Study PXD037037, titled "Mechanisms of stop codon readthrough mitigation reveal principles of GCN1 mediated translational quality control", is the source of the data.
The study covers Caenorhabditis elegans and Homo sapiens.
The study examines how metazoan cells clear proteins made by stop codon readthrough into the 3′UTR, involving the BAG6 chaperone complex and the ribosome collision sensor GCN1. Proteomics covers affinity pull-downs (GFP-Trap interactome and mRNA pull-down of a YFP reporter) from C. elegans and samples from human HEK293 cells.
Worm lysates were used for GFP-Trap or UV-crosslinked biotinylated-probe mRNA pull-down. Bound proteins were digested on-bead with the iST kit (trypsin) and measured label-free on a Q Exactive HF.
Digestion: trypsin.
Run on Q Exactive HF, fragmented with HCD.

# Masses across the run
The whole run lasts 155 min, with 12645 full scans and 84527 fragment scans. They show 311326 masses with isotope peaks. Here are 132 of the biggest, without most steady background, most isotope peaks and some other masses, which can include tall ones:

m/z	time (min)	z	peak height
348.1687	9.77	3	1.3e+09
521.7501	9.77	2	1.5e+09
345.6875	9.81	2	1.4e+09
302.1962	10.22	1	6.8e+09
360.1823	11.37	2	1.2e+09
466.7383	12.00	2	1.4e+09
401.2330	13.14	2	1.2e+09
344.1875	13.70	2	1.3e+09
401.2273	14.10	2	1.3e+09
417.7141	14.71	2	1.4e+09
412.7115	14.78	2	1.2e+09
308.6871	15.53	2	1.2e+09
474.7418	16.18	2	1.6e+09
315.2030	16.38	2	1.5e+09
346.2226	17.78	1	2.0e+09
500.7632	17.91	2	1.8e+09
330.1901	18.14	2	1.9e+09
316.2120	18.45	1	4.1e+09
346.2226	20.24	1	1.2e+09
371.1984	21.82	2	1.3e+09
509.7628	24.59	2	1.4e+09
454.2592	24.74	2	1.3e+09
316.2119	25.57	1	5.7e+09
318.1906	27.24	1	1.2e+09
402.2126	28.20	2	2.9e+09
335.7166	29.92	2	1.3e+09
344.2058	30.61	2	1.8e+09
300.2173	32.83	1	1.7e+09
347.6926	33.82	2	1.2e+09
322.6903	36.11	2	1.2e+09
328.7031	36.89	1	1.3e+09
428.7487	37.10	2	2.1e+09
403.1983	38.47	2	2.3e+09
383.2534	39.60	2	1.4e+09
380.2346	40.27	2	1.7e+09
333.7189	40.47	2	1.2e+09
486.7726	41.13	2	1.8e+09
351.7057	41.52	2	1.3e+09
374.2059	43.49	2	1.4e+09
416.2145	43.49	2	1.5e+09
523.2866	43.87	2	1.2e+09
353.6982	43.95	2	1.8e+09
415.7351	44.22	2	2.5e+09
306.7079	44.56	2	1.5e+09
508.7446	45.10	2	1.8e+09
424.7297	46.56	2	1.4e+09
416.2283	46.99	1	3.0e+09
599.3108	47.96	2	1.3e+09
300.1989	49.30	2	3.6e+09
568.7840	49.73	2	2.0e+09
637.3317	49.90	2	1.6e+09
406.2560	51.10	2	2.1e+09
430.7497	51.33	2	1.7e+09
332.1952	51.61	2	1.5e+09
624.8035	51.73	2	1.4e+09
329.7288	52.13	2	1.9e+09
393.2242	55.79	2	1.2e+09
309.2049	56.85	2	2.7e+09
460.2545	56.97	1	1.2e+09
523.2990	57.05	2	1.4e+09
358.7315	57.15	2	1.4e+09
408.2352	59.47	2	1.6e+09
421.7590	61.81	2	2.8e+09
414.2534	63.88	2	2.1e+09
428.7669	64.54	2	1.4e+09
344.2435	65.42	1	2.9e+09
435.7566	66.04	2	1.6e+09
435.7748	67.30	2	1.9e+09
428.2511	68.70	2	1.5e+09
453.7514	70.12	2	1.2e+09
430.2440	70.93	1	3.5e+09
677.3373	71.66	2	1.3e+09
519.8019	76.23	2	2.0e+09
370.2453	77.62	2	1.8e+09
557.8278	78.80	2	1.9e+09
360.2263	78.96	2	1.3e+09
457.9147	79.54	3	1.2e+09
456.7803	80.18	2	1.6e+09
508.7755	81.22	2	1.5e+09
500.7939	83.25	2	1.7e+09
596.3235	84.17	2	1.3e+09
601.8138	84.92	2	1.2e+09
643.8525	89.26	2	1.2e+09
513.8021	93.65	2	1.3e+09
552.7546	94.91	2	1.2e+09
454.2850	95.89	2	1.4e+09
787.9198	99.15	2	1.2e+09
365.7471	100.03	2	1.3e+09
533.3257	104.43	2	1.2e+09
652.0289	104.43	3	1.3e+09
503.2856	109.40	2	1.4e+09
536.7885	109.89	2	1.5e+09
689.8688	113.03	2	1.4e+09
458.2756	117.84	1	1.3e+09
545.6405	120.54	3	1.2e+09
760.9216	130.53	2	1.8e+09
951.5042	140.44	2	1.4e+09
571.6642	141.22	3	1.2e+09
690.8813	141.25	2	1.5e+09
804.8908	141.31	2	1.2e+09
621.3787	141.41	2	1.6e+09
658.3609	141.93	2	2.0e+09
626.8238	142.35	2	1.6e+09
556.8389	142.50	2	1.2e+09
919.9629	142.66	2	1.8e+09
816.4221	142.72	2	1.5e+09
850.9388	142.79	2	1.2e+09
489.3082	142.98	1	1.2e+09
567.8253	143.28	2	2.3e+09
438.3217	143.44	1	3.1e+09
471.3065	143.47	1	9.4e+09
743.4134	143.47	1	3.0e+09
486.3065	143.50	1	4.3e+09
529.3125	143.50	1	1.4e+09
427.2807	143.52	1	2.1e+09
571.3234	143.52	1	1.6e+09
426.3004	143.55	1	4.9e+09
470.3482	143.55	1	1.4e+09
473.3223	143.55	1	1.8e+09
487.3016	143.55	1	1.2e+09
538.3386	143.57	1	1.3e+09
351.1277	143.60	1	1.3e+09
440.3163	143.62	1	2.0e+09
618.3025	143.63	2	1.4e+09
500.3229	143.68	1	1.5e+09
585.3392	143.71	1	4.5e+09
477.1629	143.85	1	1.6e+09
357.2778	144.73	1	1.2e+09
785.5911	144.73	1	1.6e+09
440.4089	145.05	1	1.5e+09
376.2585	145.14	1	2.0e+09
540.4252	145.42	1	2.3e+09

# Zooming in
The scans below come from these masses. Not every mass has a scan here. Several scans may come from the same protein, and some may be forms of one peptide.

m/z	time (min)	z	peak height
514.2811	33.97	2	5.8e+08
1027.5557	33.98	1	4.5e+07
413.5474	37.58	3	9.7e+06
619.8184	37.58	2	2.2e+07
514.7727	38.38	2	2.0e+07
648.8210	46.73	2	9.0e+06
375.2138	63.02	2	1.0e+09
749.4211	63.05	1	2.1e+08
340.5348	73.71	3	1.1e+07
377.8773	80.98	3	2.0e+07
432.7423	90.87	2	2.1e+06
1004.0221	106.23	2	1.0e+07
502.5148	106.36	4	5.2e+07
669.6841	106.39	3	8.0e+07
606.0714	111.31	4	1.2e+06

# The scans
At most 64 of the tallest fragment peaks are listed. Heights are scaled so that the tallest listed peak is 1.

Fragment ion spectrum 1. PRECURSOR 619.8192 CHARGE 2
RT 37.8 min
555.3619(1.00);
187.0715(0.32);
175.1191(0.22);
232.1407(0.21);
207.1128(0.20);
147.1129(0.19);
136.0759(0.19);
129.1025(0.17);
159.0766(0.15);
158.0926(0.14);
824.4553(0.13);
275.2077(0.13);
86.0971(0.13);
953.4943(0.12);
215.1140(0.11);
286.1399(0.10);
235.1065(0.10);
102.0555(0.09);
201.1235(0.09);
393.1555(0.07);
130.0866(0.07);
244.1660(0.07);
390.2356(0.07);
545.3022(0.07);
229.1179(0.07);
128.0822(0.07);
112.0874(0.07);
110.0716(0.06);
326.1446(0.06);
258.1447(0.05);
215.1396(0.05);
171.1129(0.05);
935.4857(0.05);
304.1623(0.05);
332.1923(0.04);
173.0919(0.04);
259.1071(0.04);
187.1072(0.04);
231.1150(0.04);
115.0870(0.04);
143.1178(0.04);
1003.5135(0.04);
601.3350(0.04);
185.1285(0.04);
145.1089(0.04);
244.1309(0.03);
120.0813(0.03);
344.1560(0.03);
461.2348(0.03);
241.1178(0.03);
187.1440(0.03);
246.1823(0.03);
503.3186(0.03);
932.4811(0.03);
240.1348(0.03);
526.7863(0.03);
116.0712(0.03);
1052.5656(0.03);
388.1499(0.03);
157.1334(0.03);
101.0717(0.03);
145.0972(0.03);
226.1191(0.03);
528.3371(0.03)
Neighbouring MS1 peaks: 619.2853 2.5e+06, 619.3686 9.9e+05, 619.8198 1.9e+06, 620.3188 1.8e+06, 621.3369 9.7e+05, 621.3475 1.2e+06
Ranking:
1. DAVEGTYIDKK, probability 99%
Assigned peaks:
b2: 187.0715
y1: 147.1129
immonium Y: 136.0759
y1-18: 129.1025
a2: 159.0766
y7: 824.4553
y2: 275.2077
immonium L/I: 86.0971
y8: 953.4943
b3: 286.1399
immonium E: 102.0555
y1-17: 130.0866
y3: 390.2356
a3: 258.1447
y8-18: 935.4857
y4: 503.3186
y9^2: 526.7863
y9: 1052.5656

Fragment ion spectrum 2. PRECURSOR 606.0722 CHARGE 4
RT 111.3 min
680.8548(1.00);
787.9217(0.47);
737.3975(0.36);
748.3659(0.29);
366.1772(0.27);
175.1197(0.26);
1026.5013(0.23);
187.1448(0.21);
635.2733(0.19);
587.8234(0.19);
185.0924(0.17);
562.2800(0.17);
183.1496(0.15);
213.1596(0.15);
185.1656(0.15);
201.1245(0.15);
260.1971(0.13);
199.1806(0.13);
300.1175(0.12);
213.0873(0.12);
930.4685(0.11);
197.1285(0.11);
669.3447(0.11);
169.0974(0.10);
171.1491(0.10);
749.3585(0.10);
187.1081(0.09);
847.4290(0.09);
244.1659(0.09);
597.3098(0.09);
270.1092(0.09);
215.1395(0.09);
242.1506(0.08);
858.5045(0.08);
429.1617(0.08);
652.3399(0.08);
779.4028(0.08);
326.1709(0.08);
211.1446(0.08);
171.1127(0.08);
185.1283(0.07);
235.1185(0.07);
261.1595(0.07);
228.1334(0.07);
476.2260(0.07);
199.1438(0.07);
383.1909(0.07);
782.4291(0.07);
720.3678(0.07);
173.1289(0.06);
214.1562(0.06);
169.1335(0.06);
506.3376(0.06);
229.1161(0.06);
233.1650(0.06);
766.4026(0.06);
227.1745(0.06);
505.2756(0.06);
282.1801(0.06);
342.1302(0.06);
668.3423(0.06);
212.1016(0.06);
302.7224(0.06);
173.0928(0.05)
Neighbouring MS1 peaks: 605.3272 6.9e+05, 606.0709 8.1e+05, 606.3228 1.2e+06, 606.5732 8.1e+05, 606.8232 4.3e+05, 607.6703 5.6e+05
Ranking:
1. DIHPGDLVTIGEC[+57.0215]RPLSK[+58.0055]TVR, probability 70%
Assigned peaks:
y11^2: 680.8548
y13^2: 787.9217
y12^2: 737.3975
b7: 748.3659
b3: 366.1772
y1: 175.1197
internal TI-28: 187.1448
b6: 635.2733
y9^2: 587.8234
internal PL-28: 183.1496
internal LV: 213.1596
internal LV-28: 185.1656
a2: 201.1245
b9-18: 930.4685
internal TI-18: 197.1285
b8: 847.4290
internal PGD: 270.1092
internal TI: 215.1395
y7: 858.5045
y10^2: 652.3399
y13-17^2: 779.4028
internal PL: 211.1446
internal IG: 171.1127
internal HP: 235.1185
internal PGDL: 383.1909
a7: 720.3678
b2: 229.1161

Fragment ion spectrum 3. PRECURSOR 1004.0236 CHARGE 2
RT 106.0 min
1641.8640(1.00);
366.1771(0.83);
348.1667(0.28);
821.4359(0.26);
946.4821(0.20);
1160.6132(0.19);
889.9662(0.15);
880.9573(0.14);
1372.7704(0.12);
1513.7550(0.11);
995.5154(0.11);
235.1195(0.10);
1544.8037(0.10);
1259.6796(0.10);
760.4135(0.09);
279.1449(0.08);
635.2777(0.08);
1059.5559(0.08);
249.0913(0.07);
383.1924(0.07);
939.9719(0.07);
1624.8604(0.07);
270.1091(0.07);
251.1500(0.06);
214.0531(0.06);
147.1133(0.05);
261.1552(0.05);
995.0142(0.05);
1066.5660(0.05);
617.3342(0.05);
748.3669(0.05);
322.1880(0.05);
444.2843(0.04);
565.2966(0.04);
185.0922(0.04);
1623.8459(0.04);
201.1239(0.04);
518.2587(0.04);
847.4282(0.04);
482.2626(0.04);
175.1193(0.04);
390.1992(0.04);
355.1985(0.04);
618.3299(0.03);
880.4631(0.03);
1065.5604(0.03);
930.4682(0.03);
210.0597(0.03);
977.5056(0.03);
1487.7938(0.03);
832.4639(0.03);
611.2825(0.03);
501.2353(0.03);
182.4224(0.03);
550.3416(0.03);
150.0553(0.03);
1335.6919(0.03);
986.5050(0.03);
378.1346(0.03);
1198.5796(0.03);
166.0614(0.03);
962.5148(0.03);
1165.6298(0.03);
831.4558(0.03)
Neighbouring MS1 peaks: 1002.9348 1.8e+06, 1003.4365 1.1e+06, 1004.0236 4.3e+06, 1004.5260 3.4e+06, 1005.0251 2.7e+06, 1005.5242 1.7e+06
Ranking:
1. DIHPGDLVTIGEC[+57.0215]RPLSK, probability 99%
Assigned peaks:
y15: 1641.8640
b3: 366.1771
b3-18: 348.1667
y15^2: 821.4359
y8: 946.4821
y10: 1160.6132
y16^2: 889.9662
y16-18^2: 880.9573
y12: 1372.7704
prec-17^2: 995.5154
internal HP: 235.1195
y14: 1544.8037
y11: 1259.6796
y6: 760.4135
b6: 635.2777
y9: 1059.5559
internal PGDL: 383.1924
y15-18 M+1: 1624.8604
internal PGD: 270.1091
internal IH: 251.1500
y1: 147.1133
prec-18^2: 995.0142
b7: 748.3669
y4: 444.2843
y15-18: 1623.8459
a2: 201.1239
b8: 847.4282
internal PGDLV: 482.2626
b9-18: 930.4682
y13: 1487.7938

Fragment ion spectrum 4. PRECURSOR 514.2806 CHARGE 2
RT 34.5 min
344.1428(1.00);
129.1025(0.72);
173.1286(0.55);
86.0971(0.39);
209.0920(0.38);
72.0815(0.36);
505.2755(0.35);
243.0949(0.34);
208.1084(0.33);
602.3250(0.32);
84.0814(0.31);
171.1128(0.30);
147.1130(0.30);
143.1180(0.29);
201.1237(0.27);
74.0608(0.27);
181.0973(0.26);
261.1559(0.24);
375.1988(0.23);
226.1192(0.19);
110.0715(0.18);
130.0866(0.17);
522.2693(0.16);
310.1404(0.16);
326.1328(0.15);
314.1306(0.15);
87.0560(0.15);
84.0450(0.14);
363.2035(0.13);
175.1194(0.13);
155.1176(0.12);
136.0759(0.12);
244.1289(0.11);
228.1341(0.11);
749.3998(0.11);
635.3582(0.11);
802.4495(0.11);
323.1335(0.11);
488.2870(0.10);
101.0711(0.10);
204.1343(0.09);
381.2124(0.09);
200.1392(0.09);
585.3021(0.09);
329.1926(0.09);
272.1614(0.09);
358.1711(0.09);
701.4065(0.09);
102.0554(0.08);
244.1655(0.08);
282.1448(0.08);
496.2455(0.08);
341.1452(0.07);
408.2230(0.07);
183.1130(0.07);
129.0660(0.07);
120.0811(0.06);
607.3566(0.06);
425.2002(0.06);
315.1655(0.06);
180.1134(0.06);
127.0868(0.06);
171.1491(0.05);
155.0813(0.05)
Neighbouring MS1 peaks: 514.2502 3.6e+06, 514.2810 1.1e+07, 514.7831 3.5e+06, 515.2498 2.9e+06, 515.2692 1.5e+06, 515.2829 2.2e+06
Ranking:
1. QPTVNLNNK, probability 99%
Assigned peaks:
y1-18: 129.1025
immonium L/I: 86.0971
b2-17: 209.0920
immonium V: 72.0815
prec-18^2: 505.2755
b2-18: 208.1084
y5: 602.3250
immonium K-17: 84.0814
y1: 147.1130
immonium T: 74.0608
y2: 261.1559
y3: 375.1988
b2: 226.1192
y1-17: 130.0866
b5-18: 522.2693
b3-17: 310.1404
immonium N: 87.0560
immonium Q-17: 84.0450
y2-17: 244.1289
b7-18: 749.3998
b6-18: 635.3582
y7: 802.4495
y4: 488.2870
a1: 101.0711
y5-17: 585.3021
y3-17: 358.1711
y6: 701.4065
b4-18: 408.2230
internal TVN: 315.1655

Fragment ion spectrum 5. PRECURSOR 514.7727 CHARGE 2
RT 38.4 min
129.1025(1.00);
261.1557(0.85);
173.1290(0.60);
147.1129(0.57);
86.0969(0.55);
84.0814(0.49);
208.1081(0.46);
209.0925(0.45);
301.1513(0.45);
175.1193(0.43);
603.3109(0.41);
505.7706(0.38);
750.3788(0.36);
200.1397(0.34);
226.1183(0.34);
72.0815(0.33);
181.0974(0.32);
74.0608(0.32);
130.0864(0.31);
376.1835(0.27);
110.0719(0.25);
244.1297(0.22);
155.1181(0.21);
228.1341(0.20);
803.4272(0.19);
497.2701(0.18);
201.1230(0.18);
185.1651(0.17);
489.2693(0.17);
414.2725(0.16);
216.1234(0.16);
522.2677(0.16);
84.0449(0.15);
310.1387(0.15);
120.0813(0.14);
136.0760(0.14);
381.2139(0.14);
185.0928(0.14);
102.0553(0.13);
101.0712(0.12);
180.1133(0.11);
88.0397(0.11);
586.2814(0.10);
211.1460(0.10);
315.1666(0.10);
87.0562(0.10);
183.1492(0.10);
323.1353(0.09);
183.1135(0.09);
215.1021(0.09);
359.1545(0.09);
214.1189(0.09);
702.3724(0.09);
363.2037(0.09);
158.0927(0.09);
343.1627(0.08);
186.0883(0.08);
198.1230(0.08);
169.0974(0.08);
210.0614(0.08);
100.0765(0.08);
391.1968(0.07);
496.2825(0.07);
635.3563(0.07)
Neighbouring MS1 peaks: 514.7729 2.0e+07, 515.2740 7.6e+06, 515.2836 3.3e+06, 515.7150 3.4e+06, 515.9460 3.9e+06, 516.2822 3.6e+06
Compared with scan 4, this peptide measures about 0.98 Da heavier. Recurring here: scan 4's b2, y1 and y2. Shifted by that mass: scan 4's y3 to 376.1835, y4 to 489.2693, y5 to 603.3109, y7 to 803.4272.
Ranking:
1. QPTVNLN[+0.9840]NK, probability 98%
Assigned peaks:
y1-18: 129.1025
y2: 261.1557
internal TV-28: 173.1290
y1: 147.1129
immonium L/I: 86.0969
immonium K-17: 84.0814
b2-18: 208.1081
b2-17: 209.0925
y5: 603.3109
prec-18^2: 505.7706
b7-18: 750.3788
internal NL-28: 200.1397
b2: 226.1183
immonium V: 72.0815
immonium T: 74.0608
y1-17: 130.0864
y3: 376.1835
y2-17: 244.1297
internal NL: 228.1341
y7: 803.4272
internal TV: 201.1230
y4: 489.2693
b5-18: 522.2677
immonium Q-17: 84.0449
b3-17: 310.1387
a1: 101.0712
y5-17: 586.2814
internal TVN: 315.1666
immonium N: 87.0562
internal TV-18: 183.1135
y3-17: 359.1545
internal VN: 214.1189
y6: 702.3724
internal NLN[+0.9840]: 343.1627
a2: 198.1230
b6-18: 635.3563

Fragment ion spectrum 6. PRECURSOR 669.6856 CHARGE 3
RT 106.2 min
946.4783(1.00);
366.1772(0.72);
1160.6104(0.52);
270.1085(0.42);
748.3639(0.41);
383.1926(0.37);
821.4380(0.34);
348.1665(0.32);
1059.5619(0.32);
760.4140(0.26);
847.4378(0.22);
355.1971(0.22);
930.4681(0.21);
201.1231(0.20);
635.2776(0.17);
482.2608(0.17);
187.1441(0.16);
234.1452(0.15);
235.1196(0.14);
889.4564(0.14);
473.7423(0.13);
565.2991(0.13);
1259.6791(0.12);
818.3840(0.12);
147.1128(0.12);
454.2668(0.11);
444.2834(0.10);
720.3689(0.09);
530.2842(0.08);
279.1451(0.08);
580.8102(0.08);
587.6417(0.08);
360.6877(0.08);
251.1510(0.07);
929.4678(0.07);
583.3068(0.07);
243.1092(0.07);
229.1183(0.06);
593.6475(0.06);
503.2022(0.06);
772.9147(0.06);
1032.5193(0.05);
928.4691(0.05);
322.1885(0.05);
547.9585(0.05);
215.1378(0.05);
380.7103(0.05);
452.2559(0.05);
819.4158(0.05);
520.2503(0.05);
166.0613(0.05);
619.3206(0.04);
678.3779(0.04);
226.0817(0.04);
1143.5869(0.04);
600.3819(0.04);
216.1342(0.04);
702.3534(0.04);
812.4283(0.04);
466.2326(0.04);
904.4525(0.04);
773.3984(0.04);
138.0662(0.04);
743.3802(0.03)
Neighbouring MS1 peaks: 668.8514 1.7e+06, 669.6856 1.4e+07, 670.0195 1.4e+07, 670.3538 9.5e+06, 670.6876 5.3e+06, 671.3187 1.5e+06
Same neutral mass as scan 3, in a different charge state and at about the same time. The peaks in common include that scan's y1, y4, y6, y8, y9, y10, y11 and y15^2.
Ranking:
1. DIHPGDLVTIGEC[+57.0215]RPLSK, probability 99%
Assigned peaks:
y8: 946.4783
b3: 366.1772
y10: 1160.6104
internal PGD: 270.1085
b7: 748.3639
internal PGDL: 383.1926
y15^2: 821.4380
b3-18: 348.1665
y9: 1059.5619
y6: 760.4140
b8: 847.4378
b9-18: 930.4681
a2: 201.1231
b6: 635.2776
internal PGDLV: 482.2608
internal TI-28: 187.1441
y2: 234.1452
internal HP: 235.1196
y7: 889.4564
y8^2: 473.7423
y11: 1259.6791
y1: 147.1128
y4: 444.2834
a7: 720.3689
y9^2: 530.2842
y10^2: 580.8102
internal IH: 251.1510
internal PGDLVT: 583.3068
b2: 229.1183
y16^3: 593.6475
internal GEC[+57.0215]R: 503.2022
y14^2: 772.9147
y8-18: 928.4691
y15^3: 547.9585
internal TI: 215.1378
y6^2: 380.7103
b5: 520.2503
y12-17^2: 678.3779
y10-17: 1143.5869
y5: 600.3819
y2-18: 216.1342
y15-18^2: 812.4283
y6-17: 743.3802

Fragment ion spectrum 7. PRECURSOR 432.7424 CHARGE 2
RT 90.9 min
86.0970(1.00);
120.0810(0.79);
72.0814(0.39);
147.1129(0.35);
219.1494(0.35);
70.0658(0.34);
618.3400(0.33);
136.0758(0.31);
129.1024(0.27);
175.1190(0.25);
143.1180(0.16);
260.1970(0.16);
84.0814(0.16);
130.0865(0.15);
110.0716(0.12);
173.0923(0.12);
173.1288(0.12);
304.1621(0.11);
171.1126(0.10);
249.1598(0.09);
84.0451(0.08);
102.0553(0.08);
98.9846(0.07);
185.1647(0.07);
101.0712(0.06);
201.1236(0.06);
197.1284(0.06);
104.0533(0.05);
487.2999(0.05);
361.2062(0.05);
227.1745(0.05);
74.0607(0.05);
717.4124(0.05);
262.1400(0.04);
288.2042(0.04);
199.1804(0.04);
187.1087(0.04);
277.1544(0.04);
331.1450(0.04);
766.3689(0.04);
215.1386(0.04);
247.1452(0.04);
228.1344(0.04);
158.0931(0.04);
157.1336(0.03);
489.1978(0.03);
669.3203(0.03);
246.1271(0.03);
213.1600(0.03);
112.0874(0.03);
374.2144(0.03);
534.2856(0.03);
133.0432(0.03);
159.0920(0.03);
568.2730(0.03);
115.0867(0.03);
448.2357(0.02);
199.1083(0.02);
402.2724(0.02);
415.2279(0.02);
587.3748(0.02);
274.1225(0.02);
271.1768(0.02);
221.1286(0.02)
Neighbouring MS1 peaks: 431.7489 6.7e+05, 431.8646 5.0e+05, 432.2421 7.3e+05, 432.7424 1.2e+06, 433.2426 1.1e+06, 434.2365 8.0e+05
Ranking:
1. FVGIC[+57.0215]IR, probability 98%
Assigned peaks:
immonium L/I: 86.0970
immonium F: 120.0810
immonium V: 72.0814
a2: 219.1494
y5: 618.3400
y1: 175.1190
internal GI-28: 143.1180
b3: 304.1621
internal GI: 171.1126
y6: 717.4124
y2: 288.2042
internal GIC[+57.0215]: 331.1450
b2: 247.1452
y1-17: 158.0931
internal IC[+57.0215]-28: 246.1271
immonium R-17: 112.0874
immonium C(cam): 133.0432
y3: 448.2357
internal IC[+57.0215]: 274.1225
y2-17: 271.1768

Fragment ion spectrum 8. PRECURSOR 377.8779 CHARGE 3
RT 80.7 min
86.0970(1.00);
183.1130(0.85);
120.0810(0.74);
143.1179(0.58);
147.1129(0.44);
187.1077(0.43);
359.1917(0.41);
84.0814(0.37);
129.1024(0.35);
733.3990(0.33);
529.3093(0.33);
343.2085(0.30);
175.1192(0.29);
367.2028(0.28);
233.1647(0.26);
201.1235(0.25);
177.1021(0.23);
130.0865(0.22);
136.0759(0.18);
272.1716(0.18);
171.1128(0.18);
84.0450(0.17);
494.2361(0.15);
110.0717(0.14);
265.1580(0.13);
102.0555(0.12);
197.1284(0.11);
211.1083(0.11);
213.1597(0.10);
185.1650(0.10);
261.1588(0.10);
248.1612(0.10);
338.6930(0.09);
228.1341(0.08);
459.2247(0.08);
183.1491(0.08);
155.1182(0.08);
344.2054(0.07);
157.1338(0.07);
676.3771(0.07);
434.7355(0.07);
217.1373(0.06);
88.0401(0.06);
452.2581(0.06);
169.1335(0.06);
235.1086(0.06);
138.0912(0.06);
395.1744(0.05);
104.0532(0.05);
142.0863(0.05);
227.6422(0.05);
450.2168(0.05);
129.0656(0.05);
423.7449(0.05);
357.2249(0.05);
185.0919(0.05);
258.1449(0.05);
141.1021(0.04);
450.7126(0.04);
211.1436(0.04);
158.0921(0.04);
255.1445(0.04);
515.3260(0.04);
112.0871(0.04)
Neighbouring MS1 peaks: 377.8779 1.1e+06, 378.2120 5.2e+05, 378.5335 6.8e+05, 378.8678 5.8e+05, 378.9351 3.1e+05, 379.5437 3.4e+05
Ranking:
1. EVGLGFK[+58.0055]APR, probability 75%
Assigned peaks:
immonium L/I: 86.0970
immonium F: 120.0810
y6: 733.3990
y4: 529.3093
y3: 343.2085
y1: 175.1192
y6^2: 367.2028
a2: 201.1235
y2: 272.1716
immonium E-18: 84.0450
y4^2: 265.1580
a1: 102.0555
b2-18: 211.1083
y5^2: 338.6930
internal GLG: 228.1341
y5: 676.3771
y8^2: 452.2581
y7^2: 423.7449
a3: 258.1449
y1-17: 158.0921
y2-17: 255.1445
immonium R-17: 112.0871

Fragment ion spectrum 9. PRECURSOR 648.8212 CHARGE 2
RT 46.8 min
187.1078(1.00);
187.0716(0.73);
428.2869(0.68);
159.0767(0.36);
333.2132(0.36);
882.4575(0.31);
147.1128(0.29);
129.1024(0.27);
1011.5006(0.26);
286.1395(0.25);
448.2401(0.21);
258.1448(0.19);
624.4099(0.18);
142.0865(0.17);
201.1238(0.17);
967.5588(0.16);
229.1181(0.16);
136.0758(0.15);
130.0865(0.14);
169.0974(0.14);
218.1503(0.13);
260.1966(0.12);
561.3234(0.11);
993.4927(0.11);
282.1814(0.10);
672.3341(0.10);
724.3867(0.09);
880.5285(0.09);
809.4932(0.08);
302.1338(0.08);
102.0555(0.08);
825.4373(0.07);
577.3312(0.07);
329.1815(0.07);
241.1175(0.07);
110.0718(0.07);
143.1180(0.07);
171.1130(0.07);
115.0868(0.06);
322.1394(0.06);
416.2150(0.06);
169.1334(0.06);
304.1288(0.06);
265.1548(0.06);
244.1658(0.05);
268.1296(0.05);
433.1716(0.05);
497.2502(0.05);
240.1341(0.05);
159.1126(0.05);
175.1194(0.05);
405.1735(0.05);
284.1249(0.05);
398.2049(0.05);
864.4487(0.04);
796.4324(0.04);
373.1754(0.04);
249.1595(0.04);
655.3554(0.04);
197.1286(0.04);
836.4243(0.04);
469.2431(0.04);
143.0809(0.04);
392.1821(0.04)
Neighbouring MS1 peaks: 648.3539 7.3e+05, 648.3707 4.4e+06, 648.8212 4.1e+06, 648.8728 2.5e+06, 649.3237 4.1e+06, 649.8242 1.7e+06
Compared with scan 1, the neutral mass is about 58.00 Da heavier. The peaks in common include scan 1's b2, b3 and y1. Shifted by that mass: that scan's y2 to 333.2132, y3 to 448.2401, y4 to 561.3234, y7 to 882.4575, y8 to 1011.5006.
Ranking:
1. DAVEGTYIDK[+58.0055]K, probability 75%
Assigned peaks:
b2: 187.0716
a2: 159.0767
y2: 333.2132
y7: 882.4575
y1: 147.1128
y1-18: 129.1024
y8: 1011.5006
b3: 286.1395
y3: 448.2401
a3: 258.1448
internal VE-28: 201.1238
internal VE: 229.1181
immonium Y: 136.0758
y1-17: 130.0865
y4: 561.3234
y8-18: 993.4927
y5: 724.3867
internal DK[+58.0055]: 302.1338
immonium E: 102.0555
y6: 825.4373
internal AV-28: 143.1180
internal AV: 171.1130
internal GTY: 322.1394
internal GTY-18: 304.1288
b3-18: 268.1296
y8-18^2: 497.2502
y7-18: 864.4487
internal YID: 392.1821

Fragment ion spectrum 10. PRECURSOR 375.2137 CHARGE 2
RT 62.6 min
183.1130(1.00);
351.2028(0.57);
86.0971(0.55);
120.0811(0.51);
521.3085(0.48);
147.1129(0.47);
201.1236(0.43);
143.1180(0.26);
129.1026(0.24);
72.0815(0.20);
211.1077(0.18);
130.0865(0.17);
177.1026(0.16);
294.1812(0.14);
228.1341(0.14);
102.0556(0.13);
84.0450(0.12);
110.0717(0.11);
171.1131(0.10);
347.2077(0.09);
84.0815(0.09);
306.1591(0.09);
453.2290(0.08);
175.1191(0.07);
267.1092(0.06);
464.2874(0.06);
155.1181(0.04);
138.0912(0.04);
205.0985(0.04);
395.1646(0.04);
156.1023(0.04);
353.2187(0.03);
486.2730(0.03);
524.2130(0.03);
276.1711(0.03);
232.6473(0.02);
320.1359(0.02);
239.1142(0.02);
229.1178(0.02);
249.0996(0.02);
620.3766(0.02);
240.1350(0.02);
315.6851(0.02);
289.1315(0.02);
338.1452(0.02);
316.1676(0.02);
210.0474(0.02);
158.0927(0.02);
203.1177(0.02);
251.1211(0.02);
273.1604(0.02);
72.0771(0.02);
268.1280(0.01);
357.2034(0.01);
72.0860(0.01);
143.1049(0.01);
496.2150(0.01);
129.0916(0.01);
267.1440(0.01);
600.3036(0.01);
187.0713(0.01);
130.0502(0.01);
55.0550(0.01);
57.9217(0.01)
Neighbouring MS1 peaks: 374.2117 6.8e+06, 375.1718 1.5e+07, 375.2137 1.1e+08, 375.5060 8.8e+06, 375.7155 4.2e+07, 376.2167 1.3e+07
Ranking:
1. EVGLGFK, probability 99%
Assigned peaks:
y3: 351.2028
immonium L/I: 86.0971
immonium F: 120.0811
y5: 521.3085
y1: 147.1129
a2: 201.1236
internal GL-28: 143.1180
y1-18: 129.1026
immonium V: 72.0815
b2-18: 211.1077
y1-17: 130.0865
internal GF-28: 177.1026
y2: 294.1812
internal GLG: 228.1341
a1: 102.0556
immonium E-18: 84.0450
internal GL: 171.1131
immonium K-17: 84.0815
y4: 464.2874
internal GF: 205.0985
y2-18: 276.1711
y4^2: 232.6473
b2: 229.1178
y6: 620.3766
b3-18: 268.1280

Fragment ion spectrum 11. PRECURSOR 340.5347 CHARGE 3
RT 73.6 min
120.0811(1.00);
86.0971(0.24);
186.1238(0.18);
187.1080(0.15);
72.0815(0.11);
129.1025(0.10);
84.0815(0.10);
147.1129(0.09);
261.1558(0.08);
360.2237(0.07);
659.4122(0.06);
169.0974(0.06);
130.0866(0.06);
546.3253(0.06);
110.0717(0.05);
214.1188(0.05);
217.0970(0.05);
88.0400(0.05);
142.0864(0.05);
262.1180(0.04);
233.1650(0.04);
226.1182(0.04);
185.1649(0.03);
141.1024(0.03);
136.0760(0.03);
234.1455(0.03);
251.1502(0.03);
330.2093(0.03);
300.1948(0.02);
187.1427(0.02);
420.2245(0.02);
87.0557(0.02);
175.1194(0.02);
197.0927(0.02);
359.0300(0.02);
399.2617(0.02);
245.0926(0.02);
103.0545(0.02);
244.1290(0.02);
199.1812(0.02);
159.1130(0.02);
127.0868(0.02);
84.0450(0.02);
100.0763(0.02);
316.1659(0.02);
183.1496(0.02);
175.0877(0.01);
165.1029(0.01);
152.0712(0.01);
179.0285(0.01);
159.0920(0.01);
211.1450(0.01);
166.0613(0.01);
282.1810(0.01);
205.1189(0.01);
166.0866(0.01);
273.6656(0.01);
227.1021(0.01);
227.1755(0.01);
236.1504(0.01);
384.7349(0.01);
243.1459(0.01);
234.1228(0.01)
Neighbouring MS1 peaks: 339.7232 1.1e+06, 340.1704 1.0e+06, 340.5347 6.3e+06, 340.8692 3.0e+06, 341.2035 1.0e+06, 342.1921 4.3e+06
Ranking:
1. FNVLK[+58.0055]VNK, probability 75%
Assigned peaks:
immonium F: 120.0811
immonium L/I: 86.0971
internal NV-28: 186.1238
immonium V: 72.0815
y1-18: 129.1025
immonium K-17: 84.0815
y1: 147.1129
y2: 261.1558
y3: 360.2237
y5: 659.4122
y1-17: 130.0866
y4: 546.3253
internal NV: 214.1188
b2: 262.1180
y5^2: 330.2093
immonium N: 87.0557
internal VLK[+58.0055]: 399.2617
b2-17: 245.0926
y2-17: 244.1290
y4^2: 273.6656
y2-18: 243.1459
a2: 234.1228

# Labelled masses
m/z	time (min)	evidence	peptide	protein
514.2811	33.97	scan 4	QPTVNLNNK	rps-11
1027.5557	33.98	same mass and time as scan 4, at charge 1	QPTVNLNNK	rps-11
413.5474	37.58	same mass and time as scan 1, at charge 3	DAVEGTYIDKK	rps-11
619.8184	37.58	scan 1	DAVEGTYIDKK	rps-11
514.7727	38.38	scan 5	QPTVNLN[+0.9840]NK	rps-11
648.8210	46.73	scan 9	DAVEGTYIDK[+58.0055]K (uncertain)	rps-11, if the peptide is right
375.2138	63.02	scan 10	EVGLGFK	rps-11
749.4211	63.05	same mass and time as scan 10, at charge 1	EVGLGFK	rps-11
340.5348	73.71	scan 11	FNVLK[+58.0055]VNK (uncertain)	rps-11, if the peptide is right
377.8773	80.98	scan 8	EVGLGFK[+58.0055]APR (uncertain)	rps-11, if the peptide is right
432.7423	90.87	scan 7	FVGIC[+57.0215]IR	mrpl-19
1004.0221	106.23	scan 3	DIHPGDLVTIGEC[+57.0215]RPLSK	rps-11
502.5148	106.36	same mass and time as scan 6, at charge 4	DIHPGDLVTIGEC[+57.0215]RPLSK	rps-11
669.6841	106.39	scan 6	DIHPGDLVTIGEC[+57.0215]RPLSK	rps-11
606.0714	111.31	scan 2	DIHPGDLVTIGEC[+57.0215]RPLSK[+58.0055]TVR (uncertain)	rps-11, if the peptide is right

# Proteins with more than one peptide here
- Scans 1, 3, 4, 5, 6 and 10: 4 peptides of Small ribosomal subunit protein uS17 (rps-11, Q20206). These scans cover residues 12-20, 36-42, 46-56 and 116-133 of its 155 residues. Scans 2, 8, 9 and 11 may belong here too.